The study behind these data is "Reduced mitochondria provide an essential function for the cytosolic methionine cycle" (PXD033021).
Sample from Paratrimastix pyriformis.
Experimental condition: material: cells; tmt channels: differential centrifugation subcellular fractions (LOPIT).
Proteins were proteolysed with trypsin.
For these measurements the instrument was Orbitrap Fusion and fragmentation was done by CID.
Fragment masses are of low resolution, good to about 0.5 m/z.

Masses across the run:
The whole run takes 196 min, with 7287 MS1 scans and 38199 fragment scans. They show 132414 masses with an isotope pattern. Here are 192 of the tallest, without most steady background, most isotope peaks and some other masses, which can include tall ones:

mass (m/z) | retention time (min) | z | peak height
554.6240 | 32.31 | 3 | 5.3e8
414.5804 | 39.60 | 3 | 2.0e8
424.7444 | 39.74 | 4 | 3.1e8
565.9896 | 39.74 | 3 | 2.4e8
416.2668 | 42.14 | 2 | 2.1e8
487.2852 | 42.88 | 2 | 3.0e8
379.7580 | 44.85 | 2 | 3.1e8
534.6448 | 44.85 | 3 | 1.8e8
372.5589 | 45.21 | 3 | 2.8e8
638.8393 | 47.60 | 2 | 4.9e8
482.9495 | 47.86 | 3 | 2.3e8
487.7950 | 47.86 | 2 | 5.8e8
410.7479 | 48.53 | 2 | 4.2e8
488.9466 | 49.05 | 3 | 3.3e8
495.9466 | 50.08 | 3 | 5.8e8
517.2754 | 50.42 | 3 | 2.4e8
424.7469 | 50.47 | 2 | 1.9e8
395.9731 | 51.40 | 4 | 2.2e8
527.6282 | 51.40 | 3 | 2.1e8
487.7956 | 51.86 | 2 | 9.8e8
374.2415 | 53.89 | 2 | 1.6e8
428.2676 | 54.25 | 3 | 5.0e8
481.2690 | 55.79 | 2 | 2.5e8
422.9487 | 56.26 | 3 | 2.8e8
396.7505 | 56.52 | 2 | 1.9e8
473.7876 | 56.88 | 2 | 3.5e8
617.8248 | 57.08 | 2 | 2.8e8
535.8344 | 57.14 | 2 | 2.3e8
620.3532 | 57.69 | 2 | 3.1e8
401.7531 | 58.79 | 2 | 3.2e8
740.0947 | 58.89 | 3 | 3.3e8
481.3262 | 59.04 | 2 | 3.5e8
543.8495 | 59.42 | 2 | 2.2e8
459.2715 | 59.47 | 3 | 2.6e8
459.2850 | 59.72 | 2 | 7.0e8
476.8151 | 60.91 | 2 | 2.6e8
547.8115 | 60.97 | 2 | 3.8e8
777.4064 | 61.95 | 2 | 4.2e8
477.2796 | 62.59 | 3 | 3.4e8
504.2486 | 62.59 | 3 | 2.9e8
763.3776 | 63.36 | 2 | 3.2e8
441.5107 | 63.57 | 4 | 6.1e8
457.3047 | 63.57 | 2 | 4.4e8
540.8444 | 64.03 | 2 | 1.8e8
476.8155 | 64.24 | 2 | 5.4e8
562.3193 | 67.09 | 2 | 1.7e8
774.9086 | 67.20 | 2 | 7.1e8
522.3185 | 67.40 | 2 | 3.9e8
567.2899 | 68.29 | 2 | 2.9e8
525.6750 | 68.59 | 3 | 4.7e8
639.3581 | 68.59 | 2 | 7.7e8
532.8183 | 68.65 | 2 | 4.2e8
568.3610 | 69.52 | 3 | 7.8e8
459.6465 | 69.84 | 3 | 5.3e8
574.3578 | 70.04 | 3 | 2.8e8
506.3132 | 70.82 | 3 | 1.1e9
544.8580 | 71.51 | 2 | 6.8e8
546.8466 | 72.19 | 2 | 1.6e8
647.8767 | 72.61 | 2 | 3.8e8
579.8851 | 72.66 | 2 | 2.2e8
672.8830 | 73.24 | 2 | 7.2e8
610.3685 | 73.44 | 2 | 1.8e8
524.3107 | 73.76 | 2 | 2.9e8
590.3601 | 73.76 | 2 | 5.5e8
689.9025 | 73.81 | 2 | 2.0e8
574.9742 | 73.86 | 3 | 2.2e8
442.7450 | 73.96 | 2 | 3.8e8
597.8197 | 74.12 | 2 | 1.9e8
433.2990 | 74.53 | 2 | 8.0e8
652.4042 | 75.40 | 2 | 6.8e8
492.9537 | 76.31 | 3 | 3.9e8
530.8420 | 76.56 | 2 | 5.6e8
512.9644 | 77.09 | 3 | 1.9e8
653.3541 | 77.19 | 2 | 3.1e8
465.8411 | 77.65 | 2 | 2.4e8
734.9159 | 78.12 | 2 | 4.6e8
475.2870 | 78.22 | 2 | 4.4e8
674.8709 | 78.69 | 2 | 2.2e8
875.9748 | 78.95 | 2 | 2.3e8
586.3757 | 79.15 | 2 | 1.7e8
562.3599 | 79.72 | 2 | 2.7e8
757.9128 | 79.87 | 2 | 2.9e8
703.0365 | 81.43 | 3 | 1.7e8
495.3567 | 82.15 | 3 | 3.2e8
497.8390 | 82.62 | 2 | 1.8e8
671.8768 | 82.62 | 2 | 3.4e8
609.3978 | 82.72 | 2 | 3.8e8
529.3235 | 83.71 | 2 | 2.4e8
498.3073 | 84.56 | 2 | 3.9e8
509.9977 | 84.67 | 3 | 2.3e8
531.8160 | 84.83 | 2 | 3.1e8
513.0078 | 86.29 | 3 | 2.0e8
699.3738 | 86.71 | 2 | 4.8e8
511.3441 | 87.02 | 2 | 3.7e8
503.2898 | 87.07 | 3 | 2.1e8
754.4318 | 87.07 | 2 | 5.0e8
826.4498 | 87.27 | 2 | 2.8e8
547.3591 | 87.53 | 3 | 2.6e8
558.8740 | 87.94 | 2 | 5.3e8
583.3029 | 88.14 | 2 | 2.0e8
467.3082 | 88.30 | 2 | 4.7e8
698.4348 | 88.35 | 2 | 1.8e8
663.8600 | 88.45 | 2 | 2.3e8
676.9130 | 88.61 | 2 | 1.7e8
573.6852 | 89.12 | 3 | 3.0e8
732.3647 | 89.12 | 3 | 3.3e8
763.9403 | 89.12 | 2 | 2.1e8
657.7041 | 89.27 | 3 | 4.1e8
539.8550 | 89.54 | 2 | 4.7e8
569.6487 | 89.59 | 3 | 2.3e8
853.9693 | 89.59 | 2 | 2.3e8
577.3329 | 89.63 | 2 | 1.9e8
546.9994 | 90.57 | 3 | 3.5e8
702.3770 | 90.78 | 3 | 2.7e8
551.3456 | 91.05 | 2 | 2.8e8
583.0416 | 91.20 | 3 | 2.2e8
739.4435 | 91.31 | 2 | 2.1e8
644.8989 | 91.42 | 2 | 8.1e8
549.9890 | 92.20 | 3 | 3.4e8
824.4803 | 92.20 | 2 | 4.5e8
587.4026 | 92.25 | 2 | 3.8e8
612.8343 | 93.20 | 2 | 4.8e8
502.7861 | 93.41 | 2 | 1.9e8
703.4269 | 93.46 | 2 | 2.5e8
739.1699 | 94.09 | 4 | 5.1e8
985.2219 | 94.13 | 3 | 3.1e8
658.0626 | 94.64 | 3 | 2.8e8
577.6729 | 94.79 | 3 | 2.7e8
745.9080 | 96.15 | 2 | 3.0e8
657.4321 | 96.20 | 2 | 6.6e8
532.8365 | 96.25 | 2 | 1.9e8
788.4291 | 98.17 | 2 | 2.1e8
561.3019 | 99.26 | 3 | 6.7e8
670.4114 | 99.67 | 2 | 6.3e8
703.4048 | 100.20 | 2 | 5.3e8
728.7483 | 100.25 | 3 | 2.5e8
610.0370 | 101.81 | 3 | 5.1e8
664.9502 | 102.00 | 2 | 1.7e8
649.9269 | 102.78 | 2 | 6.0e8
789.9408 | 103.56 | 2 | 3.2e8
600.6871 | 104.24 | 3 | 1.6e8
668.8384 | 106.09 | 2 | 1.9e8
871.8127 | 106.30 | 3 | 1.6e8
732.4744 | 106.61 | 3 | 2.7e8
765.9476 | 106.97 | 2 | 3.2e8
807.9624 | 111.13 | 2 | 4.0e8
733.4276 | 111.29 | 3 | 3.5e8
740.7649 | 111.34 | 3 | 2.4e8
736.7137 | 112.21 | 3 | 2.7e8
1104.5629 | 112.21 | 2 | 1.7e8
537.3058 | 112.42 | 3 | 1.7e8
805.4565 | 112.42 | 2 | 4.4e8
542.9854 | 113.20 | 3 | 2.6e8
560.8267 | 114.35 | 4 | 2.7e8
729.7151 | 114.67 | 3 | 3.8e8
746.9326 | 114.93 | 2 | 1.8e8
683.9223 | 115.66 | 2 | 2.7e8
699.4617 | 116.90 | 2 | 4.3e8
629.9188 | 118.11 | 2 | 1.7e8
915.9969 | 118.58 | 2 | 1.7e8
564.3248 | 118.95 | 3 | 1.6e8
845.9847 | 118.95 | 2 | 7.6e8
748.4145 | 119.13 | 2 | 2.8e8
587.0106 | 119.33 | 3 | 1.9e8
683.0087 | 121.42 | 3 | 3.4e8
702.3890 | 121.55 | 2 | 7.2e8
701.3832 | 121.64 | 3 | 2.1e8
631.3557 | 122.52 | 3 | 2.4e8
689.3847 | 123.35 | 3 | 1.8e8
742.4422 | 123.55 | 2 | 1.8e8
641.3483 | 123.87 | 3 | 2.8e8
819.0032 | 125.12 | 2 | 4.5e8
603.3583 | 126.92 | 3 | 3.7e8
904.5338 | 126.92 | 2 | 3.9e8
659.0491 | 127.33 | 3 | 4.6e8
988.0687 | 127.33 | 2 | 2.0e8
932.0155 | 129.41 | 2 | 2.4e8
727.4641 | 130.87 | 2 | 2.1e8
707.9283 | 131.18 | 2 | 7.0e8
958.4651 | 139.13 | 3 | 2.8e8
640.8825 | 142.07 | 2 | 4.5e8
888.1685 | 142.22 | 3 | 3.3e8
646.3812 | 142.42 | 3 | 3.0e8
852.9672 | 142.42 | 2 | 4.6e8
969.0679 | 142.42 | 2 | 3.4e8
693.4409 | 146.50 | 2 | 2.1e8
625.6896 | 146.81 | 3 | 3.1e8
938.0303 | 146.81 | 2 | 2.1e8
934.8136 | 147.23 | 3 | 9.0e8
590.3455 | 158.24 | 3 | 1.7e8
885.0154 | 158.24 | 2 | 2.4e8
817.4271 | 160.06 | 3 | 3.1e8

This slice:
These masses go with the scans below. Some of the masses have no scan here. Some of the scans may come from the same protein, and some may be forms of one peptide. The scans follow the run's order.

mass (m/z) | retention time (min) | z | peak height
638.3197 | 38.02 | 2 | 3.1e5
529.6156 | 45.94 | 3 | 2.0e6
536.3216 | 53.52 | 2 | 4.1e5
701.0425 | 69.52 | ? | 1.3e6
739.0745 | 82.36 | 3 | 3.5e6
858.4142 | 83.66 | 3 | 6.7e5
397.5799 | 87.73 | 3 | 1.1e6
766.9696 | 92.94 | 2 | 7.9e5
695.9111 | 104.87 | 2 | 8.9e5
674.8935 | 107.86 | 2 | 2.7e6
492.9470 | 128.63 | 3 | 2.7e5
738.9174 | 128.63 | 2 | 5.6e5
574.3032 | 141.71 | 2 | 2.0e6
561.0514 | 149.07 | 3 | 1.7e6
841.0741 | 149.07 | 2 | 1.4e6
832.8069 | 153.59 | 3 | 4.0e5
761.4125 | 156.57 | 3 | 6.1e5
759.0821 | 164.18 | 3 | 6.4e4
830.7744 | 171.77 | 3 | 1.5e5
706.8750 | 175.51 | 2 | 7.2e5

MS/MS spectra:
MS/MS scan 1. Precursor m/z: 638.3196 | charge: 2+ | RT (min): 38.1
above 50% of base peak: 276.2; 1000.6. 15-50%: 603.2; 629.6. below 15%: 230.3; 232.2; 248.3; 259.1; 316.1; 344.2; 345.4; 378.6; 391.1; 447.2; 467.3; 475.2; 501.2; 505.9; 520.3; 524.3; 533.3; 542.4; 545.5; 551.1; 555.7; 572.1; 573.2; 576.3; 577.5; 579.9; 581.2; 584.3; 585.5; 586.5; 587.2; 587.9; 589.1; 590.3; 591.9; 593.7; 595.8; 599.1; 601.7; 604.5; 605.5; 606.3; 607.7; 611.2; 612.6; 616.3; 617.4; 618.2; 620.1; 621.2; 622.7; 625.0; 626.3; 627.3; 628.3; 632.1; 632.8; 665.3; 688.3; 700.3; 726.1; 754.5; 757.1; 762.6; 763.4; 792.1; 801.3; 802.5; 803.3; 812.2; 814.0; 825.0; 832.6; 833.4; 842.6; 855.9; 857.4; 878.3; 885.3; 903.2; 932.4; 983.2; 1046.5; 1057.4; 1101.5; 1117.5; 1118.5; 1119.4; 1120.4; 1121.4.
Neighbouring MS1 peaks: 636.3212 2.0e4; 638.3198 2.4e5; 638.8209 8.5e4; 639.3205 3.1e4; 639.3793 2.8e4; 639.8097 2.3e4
Best candidate: [+229.1629]-NMPQGGADTR
Confidence in the match: 0.99
Peak annotations: [(1000.6, "b8"), (276.2, "y2"), (629.6, "prec-H2O(2+)"), (475.2, "b2"), (801.3, "y8"), (344.2, "b1"), (447.2, "a2"), (932.4, "y9"), (700.3, "b4"), (1101.5, "b9"), (885.3, "b7"), (576.3, "y6")]

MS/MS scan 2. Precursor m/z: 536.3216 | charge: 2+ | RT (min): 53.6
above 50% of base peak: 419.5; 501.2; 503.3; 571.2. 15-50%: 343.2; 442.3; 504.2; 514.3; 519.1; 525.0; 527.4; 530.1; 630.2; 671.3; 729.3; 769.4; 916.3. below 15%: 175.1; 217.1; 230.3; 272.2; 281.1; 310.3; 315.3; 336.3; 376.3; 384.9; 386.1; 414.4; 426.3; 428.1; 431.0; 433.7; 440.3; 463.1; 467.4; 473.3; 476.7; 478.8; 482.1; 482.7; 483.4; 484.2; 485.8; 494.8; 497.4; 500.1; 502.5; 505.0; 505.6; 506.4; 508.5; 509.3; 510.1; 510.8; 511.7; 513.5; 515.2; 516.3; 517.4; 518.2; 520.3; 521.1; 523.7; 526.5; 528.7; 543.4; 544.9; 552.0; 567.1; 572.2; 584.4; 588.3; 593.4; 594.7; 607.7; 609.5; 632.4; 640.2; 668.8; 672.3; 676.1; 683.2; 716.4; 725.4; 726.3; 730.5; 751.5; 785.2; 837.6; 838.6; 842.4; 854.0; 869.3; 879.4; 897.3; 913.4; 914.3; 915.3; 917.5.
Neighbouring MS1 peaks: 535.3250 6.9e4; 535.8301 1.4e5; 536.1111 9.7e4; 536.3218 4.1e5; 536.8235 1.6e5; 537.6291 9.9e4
Best candidate: [+229.1629]-LVEPTQR
Confidence in the match: 0.85
Close rivals: other (confidence 0.15)
Peak annotations: [(571.2, "b3"), (501.2, "y4"), (527.4, "prec-H2O(2+)"), (729.3, "y6"), (343.2, "b1"), (442.3, "b2"), (630.2, "y5"), (769.4, "b5"), (315.3, "a1"), (175.1, "y1"), (414.4, "a2"), (543.4, "a3"), (484.2, "y4-NH3"), (572.2, "b3 13C"), (751.5, "b5-H2O"), (879.4, "b6-H2O"), (730.5, "y6 13C")]

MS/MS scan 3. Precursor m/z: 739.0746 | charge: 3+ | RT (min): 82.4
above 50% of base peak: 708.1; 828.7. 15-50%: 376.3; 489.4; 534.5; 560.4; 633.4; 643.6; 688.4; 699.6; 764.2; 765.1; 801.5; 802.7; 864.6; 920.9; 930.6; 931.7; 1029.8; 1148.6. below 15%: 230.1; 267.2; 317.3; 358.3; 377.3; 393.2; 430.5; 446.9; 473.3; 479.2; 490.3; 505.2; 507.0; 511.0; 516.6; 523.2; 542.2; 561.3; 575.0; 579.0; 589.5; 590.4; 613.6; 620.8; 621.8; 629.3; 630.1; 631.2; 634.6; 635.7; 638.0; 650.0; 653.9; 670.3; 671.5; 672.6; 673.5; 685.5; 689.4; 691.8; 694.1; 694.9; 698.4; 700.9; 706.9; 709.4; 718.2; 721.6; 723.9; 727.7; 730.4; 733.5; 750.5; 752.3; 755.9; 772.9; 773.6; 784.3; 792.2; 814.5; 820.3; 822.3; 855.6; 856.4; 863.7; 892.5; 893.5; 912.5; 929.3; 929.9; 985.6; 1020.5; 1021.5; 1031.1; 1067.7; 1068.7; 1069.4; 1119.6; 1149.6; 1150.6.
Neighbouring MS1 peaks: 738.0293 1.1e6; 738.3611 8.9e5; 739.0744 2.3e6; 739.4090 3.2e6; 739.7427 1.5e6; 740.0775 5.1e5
Best candidate: [+229.1629]-QFQMQQQHELQALK[+229.1629]
Confidence in the match: 0.99
Peak annotations: [(708.1, "b9(2+)"), (828.7, "b11(2+)"), (560.4, "y3"), (643.6, "b8(2+)"), (801.5, "y5"), (688.4, "y4"), (489.4, "y2"), (930.6, "y6"), (802.7, "y5 13C"), (764.2, "b10(2+) or b4"), (534.5, "y7(2+)"), (376.3, "y1"), (1148.6, "b7"), (633.4, "b3"), (689.4, "y4 13C"), (892.5, "b5"), (1020.5, "b6"), (561.3, "y3 13C"), (671.5, "y4-NH3"), (1021.5, "b6 13C"), (1149.6, "b7 13C"), (1067.7, "y7"), (490.3, "y2 13C"), (505.2, "b2"), (377.3, "y1 13C"), (893.5, "b5 13C"), (1068.7, "y7 13C"), (912.5, "y6-H2O"), (672.6, "y4-NH3 13C")]

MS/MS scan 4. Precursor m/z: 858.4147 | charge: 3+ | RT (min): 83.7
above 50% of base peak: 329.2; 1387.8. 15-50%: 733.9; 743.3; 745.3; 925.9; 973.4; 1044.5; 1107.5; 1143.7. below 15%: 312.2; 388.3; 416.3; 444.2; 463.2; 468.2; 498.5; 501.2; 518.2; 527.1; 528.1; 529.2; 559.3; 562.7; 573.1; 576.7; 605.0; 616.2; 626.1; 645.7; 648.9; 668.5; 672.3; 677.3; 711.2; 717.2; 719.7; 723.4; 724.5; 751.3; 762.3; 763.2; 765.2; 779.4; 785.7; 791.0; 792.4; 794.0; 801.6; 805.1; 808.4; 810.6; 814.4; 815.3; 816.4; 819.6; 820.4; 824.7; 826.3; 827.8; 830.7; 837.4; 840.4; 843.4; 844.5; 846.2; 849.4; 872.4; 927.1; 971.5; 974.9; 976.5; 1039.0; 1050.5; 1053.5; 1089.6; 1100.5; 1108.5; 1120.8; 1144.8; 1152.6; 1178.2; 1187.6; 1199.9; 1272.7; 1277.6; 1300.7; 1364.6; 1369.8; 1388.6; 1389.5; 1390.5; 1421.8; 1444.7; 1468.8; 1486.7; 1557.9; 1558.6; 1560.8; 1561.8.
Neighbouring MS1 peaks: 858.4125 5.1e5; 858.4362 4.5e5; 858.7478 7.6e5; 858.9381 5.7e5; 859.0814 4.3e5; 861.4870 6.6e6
Best candidate: [+229.1629]-HTPMDNAGVGSGIGGGGRPEYN[+0.9840]SI
Confidence in the match: 0.95
Peak annotations: [(925.9, "b18(2+)"), (1107.5, "y11"), (733.9, "b13(2+)"), (1044.5, "y22-H2O(2+)"), (723.4, "y6"), (668.5, "b12-H2O(2+) or a4"), (1178.2, "b22(2+)"), (791.0, "b15(2+)"), (1039.0, "b20(2+)"), (819.6, "b16(2+)"), (1108.5, "y11 13C"), (1050.5, "y10"), (724.5, "y6 13C"), (1421.8, "y15"), (1277.6, "y13"), (468.2, "b2"), (1152.6, "b9"), (1364.6, "y14")]

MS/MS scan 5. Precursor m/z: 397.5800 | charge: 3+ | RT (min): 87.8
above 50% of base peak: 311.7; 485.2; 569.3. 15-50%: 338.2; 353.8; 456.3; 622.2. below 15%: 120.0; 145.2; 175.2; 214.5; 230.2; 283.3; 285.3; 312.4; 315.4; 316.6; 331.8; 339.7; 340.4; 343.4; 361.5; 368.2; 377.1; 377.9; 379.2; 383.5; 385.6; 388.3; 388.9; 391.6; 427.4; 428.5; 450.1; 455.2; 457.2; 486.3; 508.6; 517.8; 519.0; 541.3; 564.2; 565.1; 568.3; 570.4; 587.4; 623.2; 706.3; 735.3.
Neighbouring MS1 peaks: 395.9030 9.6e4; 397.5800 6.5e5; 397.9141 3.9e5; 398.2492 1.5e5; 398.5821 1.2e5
Best candidate: [+229.1629]-IILHFYR
Confidence in the match: 0.99
Peak annotations: [(485.2, "y3"), (569.3, "b3"), (311.7, "y4(2+)"), (353.8, "b4(2+)"), (456.3, "b2"), (622.2, "y4"), (338.2, "y2"), (486.3, "y3 13C"), (570.4, "b3 13C"), (427.4, "b5(2+)"), (343.4, "b1"), (368.2, "y5(2+)"), (175.2, "y1"), (457.2, "b2 13C"), (623.2, "y4 13C")]

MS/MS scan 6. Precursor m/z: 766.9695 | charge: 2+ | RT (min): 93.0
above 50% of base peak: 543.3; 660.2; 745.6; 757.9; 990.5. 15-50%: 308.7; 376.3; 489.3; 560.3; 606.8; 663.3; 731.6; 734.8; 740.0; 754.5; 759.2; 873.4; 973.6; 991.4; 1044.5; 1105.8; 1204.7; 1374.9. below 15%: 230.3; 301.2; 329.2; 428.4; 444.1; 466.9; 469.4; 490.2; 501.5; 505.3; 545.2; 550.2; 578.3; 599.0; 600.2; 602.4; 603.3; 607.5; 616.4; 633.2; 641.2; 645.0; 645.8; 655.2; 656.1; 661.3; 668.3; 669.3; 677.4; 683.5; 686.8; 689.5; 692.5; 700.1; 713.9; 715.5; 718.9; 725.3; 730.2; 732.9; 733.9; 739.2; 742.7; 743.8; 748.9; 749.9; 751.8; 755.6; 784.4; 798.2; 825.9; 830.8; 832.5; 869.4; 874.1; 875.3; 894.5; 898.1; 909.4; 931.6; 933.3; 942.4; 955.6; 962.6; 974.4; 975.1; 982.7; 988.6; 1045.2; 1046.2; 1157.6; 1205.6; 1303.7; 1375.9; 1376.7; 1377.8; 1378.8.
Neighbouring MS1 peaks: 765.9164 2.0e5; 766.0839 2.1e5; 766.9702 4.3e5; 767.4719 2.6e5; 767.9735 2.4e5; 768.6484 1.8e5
Best candidate: [+229.1629]-VVDGTTEIIK[+229.1629]
Confidence in the match: 0.99
Peak annotations: [(543.3, "b3"), (990.5, "y7"), (757.9, "prec-H2O(2+)"), (376.3, "y1"), (1105.8, "y8"), (1204.7, "y9"), (1044.5, "b8"), (973.6, "y7-NH3"), (489.3, "y2"), (991.4, "y7 13C"), (731.6, "y4"), (602.4, "y3"), (1157.6, "b9"), (931.6, "b7"), (974.4, "y7-NH3 13C"), (428.4, "b2"), (329.2, "b1"), (832.5, "y5"), (784.4, "b6-H2O"), (301.2, "a1"), (603.3, "y3 13C"), (600.2, "b4"), (683.5, "b5-H2O"), (490.2, "y2 13C"), (1205.6, "y9 13C")]

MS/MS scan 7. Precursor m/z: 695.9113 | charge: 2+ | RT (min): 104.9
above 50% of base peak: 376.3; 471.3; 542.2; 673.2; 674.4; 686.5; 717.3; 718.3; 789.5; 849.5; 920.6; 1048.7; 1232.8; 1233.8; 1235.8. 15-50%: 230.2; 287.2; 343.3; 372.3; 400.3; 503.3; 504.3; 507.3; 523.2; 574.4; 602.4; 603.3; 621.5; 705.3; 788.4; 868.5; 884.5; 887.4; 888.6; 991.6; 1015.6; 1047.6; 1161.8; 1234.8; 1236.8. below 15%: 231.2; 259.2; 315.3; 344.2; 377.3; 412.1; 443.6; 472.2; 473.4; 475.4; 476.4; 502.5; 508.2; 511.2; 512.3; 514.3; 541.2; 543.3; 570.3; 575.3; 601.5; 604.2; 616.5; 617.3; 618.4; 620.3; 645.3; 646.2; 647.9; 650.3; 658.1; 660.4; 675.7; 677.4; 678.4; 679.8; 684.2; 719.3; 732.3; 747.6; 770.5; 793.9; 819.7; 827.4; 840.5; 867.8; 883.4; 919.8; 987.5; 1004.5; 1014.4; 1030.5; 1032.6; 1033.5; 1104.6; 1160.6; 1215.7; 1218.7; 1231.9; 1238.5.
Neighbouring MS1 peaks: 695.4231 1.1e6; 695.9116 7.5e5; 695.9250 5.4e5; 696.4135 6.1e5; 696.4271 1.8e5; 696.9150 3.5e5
Best candidate: [+229.1629]-GLAAYYFK[+229.1629]
Confidence in the match: 0.99
Peak annotations: [(686.5, "y3"), (542.2, "b4"), (376.3, "y1"), (471.3, "b3"), (849.5, "y4"), (920.6, "y5"), (991.6, "y6"), (523.2, "y2"), (1015.6, "b7"), (400.3, "b2"), (868.5, "b6"), (705.3, "b5"), (372.3, "a2"), (287.2, "b1"), (677.4, "a5"), (840.5, "a6"), (1104.6, "y7"), (377.3, "y1 13C"), (987.5, "a7"), (259.2, "a1"), (472.2, "b3 13C"), (543.3, "b4 13C")]

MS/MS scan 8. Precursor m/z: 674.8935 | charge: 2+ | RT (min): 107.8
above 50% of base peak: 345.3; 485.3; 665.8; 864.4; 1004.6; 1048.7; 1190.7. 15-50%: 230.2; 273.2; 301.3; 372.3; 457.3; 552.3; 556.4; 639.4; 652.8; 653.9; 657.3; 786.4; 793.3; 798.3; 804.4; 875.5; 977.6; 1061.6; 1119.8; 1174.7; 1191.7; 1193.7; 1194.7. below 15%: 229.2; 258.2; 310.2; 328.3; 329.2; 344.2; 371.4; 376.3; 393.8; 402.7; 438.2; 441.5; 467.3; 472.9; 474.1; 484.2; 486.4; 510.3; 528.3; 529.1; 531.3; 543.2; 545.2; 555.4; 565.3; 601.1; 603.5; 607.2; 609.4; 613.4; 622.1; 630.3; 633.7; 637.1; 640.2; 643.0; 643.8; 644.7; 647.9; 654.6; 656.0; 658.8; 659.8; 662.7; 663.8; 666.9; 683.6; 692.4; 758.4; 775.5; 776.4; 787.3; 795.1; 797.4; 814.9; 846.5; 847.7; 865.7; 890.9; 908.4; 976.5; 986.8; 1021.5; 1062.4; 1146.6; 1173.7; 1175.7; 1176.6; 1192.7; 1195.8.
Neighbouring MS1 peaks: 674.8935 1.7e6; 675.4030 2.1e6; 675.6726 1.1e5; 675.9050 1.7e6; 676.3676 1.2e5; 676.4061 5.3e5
Best candidate: [+229.1629]-AALATFAEGLR
Confidence in the match: 0.99
Peak annotations: [(1004.6, "b8"), (665.8, "prec-H2O(2+)"), (1048.7, "y10"), (345.3, "y3"), (864.4, "y8"), (485.3, "b3"), (372.3, "b2"), (657.3, "b5"), (977.6, "y9"), (556.4, "b4"), (301.3, "b1"), (875.5, "b7"), (1061.6, "b9"), (793.3, "y7"), (804.4, "b6"), (1174.7, "b10"), (786.4, "b6-H2O"), (273.2, "a1"), (639.4, "b5-H2O"), (457.3, "y4-NH3 or a3"), (692.4, "y6"), (344.2, "a2"), (545.2, "y5"), (1146.6, "a10"), (640.2, "b5-H2O 13C"), (1062.4, "b9 13C"), (846.5, "y8-H2O"), (775.5, "y7-H2O"), (467.3, "b3-H2O"), (1175.7, "b10 13C"), (486.4, "b3 13C"), (787.3, "b6-H2O 13C")]

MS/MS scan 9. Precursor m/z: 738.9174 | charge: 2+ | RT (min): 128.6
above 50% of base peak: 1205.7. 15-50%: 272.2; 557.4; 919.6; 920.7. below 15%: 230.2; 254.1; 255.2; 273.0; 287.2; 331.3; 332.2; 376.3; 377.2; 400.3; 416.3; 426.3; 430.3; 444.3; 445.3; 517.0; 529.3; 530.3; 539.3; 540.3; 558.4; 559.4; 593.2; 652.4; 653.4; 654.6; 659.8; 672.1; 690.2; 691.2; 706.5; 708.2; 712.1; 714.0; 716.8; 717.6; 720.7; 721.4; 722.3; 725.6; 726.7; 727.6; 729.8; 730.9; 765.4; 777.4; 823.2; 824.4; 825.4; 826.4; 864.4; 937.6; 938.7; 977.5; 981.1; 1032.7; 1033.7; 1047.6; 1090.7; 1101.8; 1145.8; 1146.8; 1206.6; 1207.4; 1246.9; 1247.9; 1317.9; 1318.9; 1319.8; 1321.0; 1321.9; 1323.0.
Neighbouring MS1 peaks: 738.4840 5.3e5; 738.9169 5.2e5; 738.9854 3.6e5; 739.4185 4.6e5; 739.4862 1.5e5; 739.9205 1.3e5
Best candidate: [+229.1629]-AEYIASLLDPR
Confidence in the match: 0.99
Peak annotations: [(1205.7, "b9"), (272.2, "y2"), (729.8, "prec-H2O(2+)"), (1206.6, "b9 13C"), (706.5, "b4"), (777.4, "b5"), (1090.7, "b8"), (593.2, "b3")]

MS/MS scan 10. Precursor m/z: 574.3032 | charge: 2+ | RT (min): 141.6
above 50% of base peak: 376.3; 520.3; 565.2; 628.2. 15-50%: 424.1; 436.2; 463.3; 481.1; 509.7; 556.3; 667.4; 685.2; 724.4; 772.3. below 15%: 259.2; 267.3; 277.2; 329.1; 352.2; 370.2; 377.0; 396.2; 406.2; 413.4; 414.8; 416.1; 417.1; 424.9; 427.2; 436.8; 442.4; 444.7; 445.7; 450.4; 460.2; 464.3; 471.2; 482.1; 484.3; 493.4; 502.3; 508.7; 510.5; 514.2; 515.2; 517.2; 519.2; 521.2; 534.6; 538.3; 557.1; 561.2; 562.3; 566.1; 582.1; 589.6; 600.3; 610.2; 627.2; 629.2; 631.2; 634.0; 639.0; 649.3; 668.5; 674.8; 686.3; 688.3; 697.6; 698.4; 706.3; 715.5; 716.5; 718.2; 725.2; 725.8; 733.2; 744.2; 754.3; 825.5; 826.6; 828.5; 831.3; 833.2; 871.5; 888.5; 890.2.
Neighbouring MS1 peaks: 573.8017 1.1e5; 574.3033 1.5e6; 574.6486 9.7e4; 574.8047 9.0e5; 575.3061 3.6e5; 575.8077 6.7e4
Best candidate: [+42.0106]-SFFGFGSK[+229.1629]
Confidence in the match: 0.99
Peak annotations: [(520.3, "y3"), (565.2, "prec-H2O(2+)"), (376.3, "y1"), (628.2, "b5"), (481.1, "b4"), (772.3, "b7"), (463.3, "y2"), (724.4, "y5"), (685.2, "b6"), (667.4, "y4"), (509.7, "y7(2+)"), (424.1, "b3"), (436.2, "y6(2+)"), (259.2, "b2-H2O"), (277.2, "b2"), (482.1, "b4 13C"), (502.3, "y3-H2O"), (521.2, "y3 13C"), (629.2, "b5 13C"), (396.2, "a3"), (600.3, "a5"), (706.3, "y5-H2O"), (668.5, "y4 13C"), (686.3, "b6 13C"), (424.9, "b3 13C"), (464.3, "y2 13C"), (725.2, "y5 13C")]

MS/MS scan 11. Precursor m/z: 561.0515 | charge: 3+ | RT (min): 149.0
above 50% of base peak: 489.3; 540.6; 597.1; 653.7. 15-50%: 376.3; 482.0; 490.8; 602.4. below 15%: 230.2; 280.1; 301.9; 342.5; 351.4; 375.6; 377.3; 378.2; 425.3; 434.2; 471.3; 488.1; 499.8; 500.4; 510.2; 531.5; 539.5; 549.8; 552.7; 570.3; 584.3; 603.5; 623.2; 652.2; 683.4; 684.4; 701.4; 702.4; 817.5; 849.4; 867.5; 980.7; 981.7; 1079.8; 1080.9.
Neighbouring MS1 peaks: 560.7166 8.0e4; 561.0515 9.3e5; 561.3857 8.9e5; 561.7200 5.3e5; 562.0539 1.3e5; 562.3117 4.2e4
Best candidate: [+229.1629]-IQVLPSLVLIK[+229.1629]
Confidence in the match: 0.99
Peak annotations: [(540.6, "b8(2+)"), (597.1, "b9(2+)"), (653.7, "b10(2+)"), (489.3, "y2"), (376.3, "y1"), (490.8, "b7(2+)"), (602.4, "y3"), (482.0, "b7-H2O(2+)"), (377.3, "y1 13C"), (683.4, "b4"), (603.5, "y3 13C"), (980.7, "b7"), (701.4, "y4"), (351.4, "y4(2+)"), (1079.8, "b8"), (499.8, "y7(2+)"), (981.7, "b7 13C"), (301.9, "y3(2+)"), (570.3, "b3"), (684.4, "b4 13C"), (702.4, "y4 13C"), (1080.9, "b8 13C")]

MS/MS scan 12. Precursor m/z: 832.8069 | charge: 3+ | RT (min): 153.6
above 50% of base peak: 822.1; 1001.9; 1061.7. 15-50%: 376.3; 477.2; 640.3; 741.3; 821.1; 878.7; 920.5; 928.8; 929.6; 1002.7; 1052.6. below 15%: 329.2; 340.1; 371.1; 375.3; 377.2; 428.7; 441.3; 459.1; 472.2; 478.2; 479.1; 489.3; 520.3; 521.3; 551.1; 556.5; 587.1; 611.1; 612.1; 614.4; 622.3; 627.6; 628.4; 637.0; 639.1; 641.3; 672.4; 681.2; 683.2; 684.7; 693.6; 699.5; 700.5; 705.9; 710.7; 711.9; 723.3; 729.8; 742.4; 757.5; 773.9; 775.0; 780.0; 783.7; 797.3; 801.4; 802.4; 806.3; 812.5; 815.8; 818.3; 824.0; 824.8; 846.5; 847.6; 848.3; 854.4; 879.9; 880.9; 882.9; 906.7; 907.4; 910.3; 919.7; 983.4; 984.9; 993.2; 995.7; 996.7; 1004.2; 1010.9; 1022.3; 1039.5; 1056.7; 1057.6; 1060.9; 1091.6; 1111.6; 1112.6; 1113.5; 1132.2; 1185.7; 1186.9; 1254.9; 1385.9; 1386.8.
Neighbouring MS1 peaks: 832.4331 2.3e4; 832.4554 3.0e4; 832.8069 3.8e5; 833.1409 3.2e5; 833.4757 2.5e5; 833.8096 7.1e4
Best candidate: [+229.1629]-VIGAEFPLESIQEITYTK[+229.1629]
Confidence in the match: 0.99
Peak annotations: [(1001.9, "b16-H2O(2+)"), (822.1, "b13(2+)"), (477.2, "y2"), (878.7, "b14(2+)"), (376.3, "y1"), (640.3, "y3"), (920.5, "b15-H2O(2+) or b15-NH3(2+)"), (741.3, "y4"), (928.8, "b15(2+)"), (846.5, "b6"), (478.2, "y2 13C"), (742.4, "y4 13C"), (1060.9, "b17(2+)"), (622.3, "y3-H2O"), (641.3, "y3 13C"), (699.5, "b5"), (983.4, "y6"), (854.4, "y5"), (847.6, "b6 13C"), (1185.7, "b9"), (1111.6, "y7"), (377.2, "y1 13C"), (1056.7, "b8"), (700.5, "b5 13C"), (1057.6, "b8 13C"), (329.2, "b1"), (1112.6, "y7 13C")]

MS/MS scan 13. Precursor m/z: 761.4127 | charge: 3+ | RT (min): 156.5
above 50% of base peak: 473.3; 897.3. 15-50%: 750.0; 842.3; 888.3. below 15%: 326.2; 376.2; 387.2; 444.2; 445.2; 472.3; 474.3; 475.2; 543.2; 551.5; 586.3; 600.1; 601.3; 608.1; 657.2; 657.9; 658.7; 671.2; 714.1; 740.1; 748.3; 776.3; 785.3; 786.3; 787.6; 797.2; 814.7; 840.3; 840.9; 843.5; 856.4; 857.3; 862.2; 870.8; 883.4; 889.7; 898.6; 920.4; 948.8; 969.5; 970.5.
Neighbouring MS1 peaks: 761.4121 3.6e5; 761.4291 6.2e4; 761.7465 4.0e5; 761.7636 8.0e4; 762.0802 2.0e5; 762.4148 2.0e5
Best candidate: [+229.1629]-VNAMMPIDLVIANAGVGPDR
Confidence in the match: 0.90
Peak annotations: [(842.3, "b14(2+)"), (920.4, "y18(2+)"), (444.2, "y4"), (870.8, "b15(2+)"), (714.1, "b11(2+)"), (657.2, "b10(2+)"), (600.1, "y6"), (785.3, "y8"), (776.3, "b5"), (948.8, "b17(2+)"), (601.3, "y6 13C"), (786.3, "y8 13C"), (445.2, "y4 13C")]

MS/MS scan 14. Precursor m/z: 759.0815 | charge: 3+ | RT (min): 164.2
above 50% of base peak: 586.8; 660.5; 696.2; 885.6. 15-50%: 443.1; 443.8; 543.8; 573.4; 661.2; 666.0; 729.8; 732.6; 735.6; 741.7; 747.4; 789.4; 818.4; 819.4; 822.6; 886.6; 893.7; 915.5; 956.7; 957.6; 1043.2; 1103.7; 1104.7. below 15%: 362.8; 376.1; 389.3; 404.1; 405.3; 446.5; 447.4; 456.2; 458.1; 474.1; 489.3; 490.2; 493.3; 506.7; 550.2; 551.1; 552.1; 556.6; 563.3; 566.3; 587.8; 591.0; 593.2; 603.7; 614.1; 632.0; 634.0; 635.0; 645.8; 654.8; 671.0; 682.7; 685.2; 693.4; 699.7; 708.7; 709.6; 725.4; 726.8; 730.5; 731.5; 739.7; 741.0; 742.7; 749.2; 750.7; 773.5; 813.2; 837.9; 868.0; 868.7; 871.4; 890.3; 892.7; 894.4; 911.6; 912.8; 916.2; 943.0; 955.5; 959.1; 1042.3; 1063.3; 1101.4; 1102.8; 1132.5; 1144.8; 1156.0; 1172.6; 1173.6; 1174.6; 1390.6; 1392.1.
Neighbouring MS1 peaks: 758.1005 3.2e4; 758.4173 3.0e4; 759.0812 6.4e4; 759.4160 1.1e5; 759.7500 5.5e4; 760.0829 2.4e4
Best candidate: [+229.1629]-MAVTWPWAFAPTQLGTLR
Confidence in the match: 0.99
Peak annotations: [(885.6, "y8"), (586.8, "b8(2+)"), (696.2, "b10(2+)"), (660.5, "b9(2+)"), (886.6, "y8 13C"), (818.4, "b5"), (956.7, "y9"), (915.5, "b6 or b14(2+)"), (822.6, "y14(2+)"), (819.4, "b5 13C"), (729.8, "y13(2+)"), (1103.7, "y10"), (957.6, "y9 13C"), (735.6, "b11-H2O(2+)"), (1042.3, "b17-H2O(2+)"), (1172.6, "b8"), (389.3, "y3"), (1390.6, "b10"), (1173.6, "b8 13C")]

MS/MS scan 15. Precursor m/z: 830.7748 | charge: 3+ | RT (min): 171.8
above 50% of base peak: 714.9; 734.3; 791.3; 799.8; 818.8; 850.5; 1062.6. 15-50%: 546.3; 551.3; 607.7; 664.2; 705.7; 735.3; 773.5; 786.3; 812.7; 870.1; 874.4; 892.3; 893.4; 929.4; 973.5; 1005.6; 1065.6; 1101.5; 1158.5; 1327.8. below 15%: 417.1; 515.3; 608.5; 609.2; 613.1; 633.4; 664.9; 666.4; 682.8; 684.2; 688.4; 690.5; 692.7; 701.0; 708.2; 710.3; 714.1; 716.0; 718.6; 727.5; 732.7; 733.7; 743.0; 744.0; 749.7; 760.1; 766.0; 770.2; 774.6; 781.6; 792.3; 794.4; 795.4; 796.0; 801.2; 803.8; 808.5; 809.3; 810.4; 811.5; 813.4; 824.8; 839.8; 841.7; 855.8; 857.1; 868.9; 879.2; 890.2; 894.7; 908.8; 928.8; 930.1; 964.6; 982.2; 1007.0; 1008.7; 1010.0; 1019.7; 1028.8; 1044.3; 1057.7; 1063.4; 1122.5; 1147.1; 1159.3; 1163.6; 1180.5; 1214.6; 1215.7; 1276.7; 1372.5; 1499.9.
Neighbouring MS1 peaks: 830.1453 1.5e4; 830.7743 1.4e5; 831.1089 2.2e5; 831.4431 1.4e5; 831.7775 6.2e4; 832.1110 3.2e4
Best candidate: [+229.1629]-AGDASGWVGALLTGITGTSEELR
Confidence in the match: 0.99
Peak annotations: [(850.5, "b16(2+)"), (791.3, "y7"), (734.3, "y6"), (799.8, "b15(2+)"), (714.9, "b13(2+)"), (1062.6, "y10"), (607.7, "b11(2+)"), (551.3, "b10(2+)"), (870.1, "b17-H2O(2+)"), (664.2, "b12(2+)"), (973.5, "b8"), (735.3, "y6 13C"), (892.3, "y8"), (874.4, "b7"), (1158.5, "b22(2+)"), (929.4, "b18(2+)"), (1005.6, "y9"), (1101.5, "b10"), (546.3, "y4"), (1327.8, "b12"), (893.4, "y8 13C"), (841.7, "b16-H2O(2+)"), (792.3, "y7 13C"), (879.2, "b17(2+)"), (633.4, "y5"), (1214.6, "b11"), (417.1, "y3"), (1063.4, "y10 13C"), (688.4, "b6"), (1163.6, "y11"), (1215.7, "b11 13C"), (1276.7, "y12")]

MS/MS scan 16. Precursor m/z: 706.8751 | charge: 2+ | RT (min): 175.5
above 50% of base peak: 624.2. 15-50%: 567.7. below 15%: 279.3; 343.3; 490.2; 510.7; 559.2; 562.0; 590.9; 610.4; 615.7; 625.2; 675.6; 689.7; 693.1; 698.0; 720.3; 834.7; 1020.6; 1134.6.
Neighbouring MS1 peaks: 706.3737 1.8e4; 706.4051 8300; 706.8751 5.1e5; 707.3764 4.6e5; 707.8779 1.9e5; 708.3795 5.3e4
Best candidate: [+229.1629]-IFTENWNLF
Confidence in the match: 0.99
Peak annotations: [(1134.6, "b7"), (698.0, "prec-H2O(2+)"), (834.7, "b5"), (1020.6, "b6"), (490.2, "b2"), (720.3, "b4"), (279.3, "y2"), (343.3, "b1")]

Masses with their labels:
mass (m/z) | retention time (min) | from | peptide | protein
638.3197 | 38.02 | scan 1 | [+229.1629]-NMPQGGADTR | Maintenance of ploidy protein mob1 (A0ABQ8UF37)
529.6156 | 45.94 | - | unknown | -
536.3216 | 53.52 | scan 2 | [+229.1629]-LVEPTQR | Cilia- and flagella-associated protein 46 (A0ABQ8UUN6)
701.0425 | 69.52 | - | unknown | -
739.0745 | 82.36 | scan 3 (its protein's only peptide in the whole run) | [+229.1629]-QFQMQQQHELQALK[+229.1629] | Transmembrane protein (A0ABQ8UPB5) (rests on one peptide)
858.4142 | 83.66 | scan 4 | [+229.1629]-HTPMDNAGVGSGIGGGGRPEYN[+0.9840]SI | RRM domain-containing protein (A0ABQ8U8U7)
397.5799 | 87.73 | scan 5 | [+229.1629]-IILHFYR | Thioredoxin domain (A0ABQ8UDM0)
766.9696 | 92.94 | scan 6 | [+229.1629]-VVDGTTEIIK[+229.1629] | Cilia- and flagella-associated protein 46 (A0ABQ8UUN6)
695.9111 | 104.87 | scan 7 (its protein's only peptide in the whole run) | [+229.1629]-GLAAYYFK[+229.1629] | Uncharacterized protein (A0ABQ8UEA1) (rests on one peptide)
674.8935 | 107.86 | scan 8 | [+229.1629]-AALATFAEGLR | SDR family oxidoreductase (A0ABQ8UHW3)
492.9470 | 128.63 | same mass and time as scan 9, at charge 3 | [+229.1629]-AEYIASLLDPR | Ran-binding protein 17 (A0ABQ8UNV5)
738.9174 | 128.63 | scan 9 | [+229.1629]-AEYIASLLDPR | Ran-binding protein 17 (A0ABQ8UNV5)
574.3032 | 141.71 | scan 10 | [+42.0106]-SFFGFGSK[+229.1629] | Maintenance of ploidy protein mob1 (A0ABQ8UF37)
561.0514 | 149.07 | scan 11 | [+229.1629]-IQVLPSLVLIK[+229.1629] | Thioredoxin domain (A0ABQ8UDM0)
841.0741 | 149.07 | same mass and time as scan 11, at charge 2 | [+229.1629]-IQVLPSLVLIK[+229.1629] | Thioredoxin domain (A0ABQ8UDM0)
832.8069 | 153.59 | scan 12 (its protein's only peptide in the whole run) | [+229.1629]-VIGAEFPLESIQEITYTK[+229.1629] | Uncharacterized protein (A0ABQ8UPR5) (rests on one peptide)
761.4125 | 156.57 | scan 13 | [+229.1629]-VNAMMPIDLVIANAGVGPDR | SDR family oxidoreductase (A0ABQ8UHW3)
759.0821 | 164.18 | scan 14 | [+229.1629]-MAVTWPWAFAPTQLGTLR | Cilia- and flagella-associated protein 46 (A0ABQ8UUN6)
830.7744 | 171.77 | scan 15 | [+229.1629]-AGDASGWVGALLTGITGTSEELR | RRM domain-containing protein (A0ABQ8U8U7)
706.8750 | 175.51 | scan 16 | [+229.1629]-IFTENWNLF | Ran-binding protein 17 (A0ABQ8UNV5)

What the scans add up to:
- Scans 1 and 10: 2 peptides of Maintenance of ploidy protein mob1 (PAPYR_6537, A0ABQ8UF37). These scans cover residues 2-9 and 16-25 of its 216 residues.
- Scans 2, 6 and 14: 3 peptides of Cilia- and flagella-associated protein 46 (PAPYR_1250, A0ABQ8UUN6). These scans cover residues 98-107, 936-942 and 1251-1268 of its 1705 residues.
- Scans 4 and 15: 2 peptides of RRM domain-containing protein (PAPYR_10879, A0ABQ8U8U7). These scans cover residues 437-459 and 767-790 of its 790 residues.
- Scans 5 and 11: 2 peptides of Thioredoxin domain (PAPYR_7167, A0ABQ8UDM0). These scans cover residues 83-89 and 131-141 of its 189 residues.
- Scans 8 and 13: 2 peptides of SDR family oxidoreductase (PAPYR_8372, A0ABQ8UHW3). These scans cover residues 1830-1849 and 1910-1920 of its 2010 residues.
- Scans 9 and 16: 2 peptides of Ran-binding protein 17 (PAPYR_3866, A0ABQ8UNV5). These scans cover residues 57-65 and 485-495 of its 521 residues.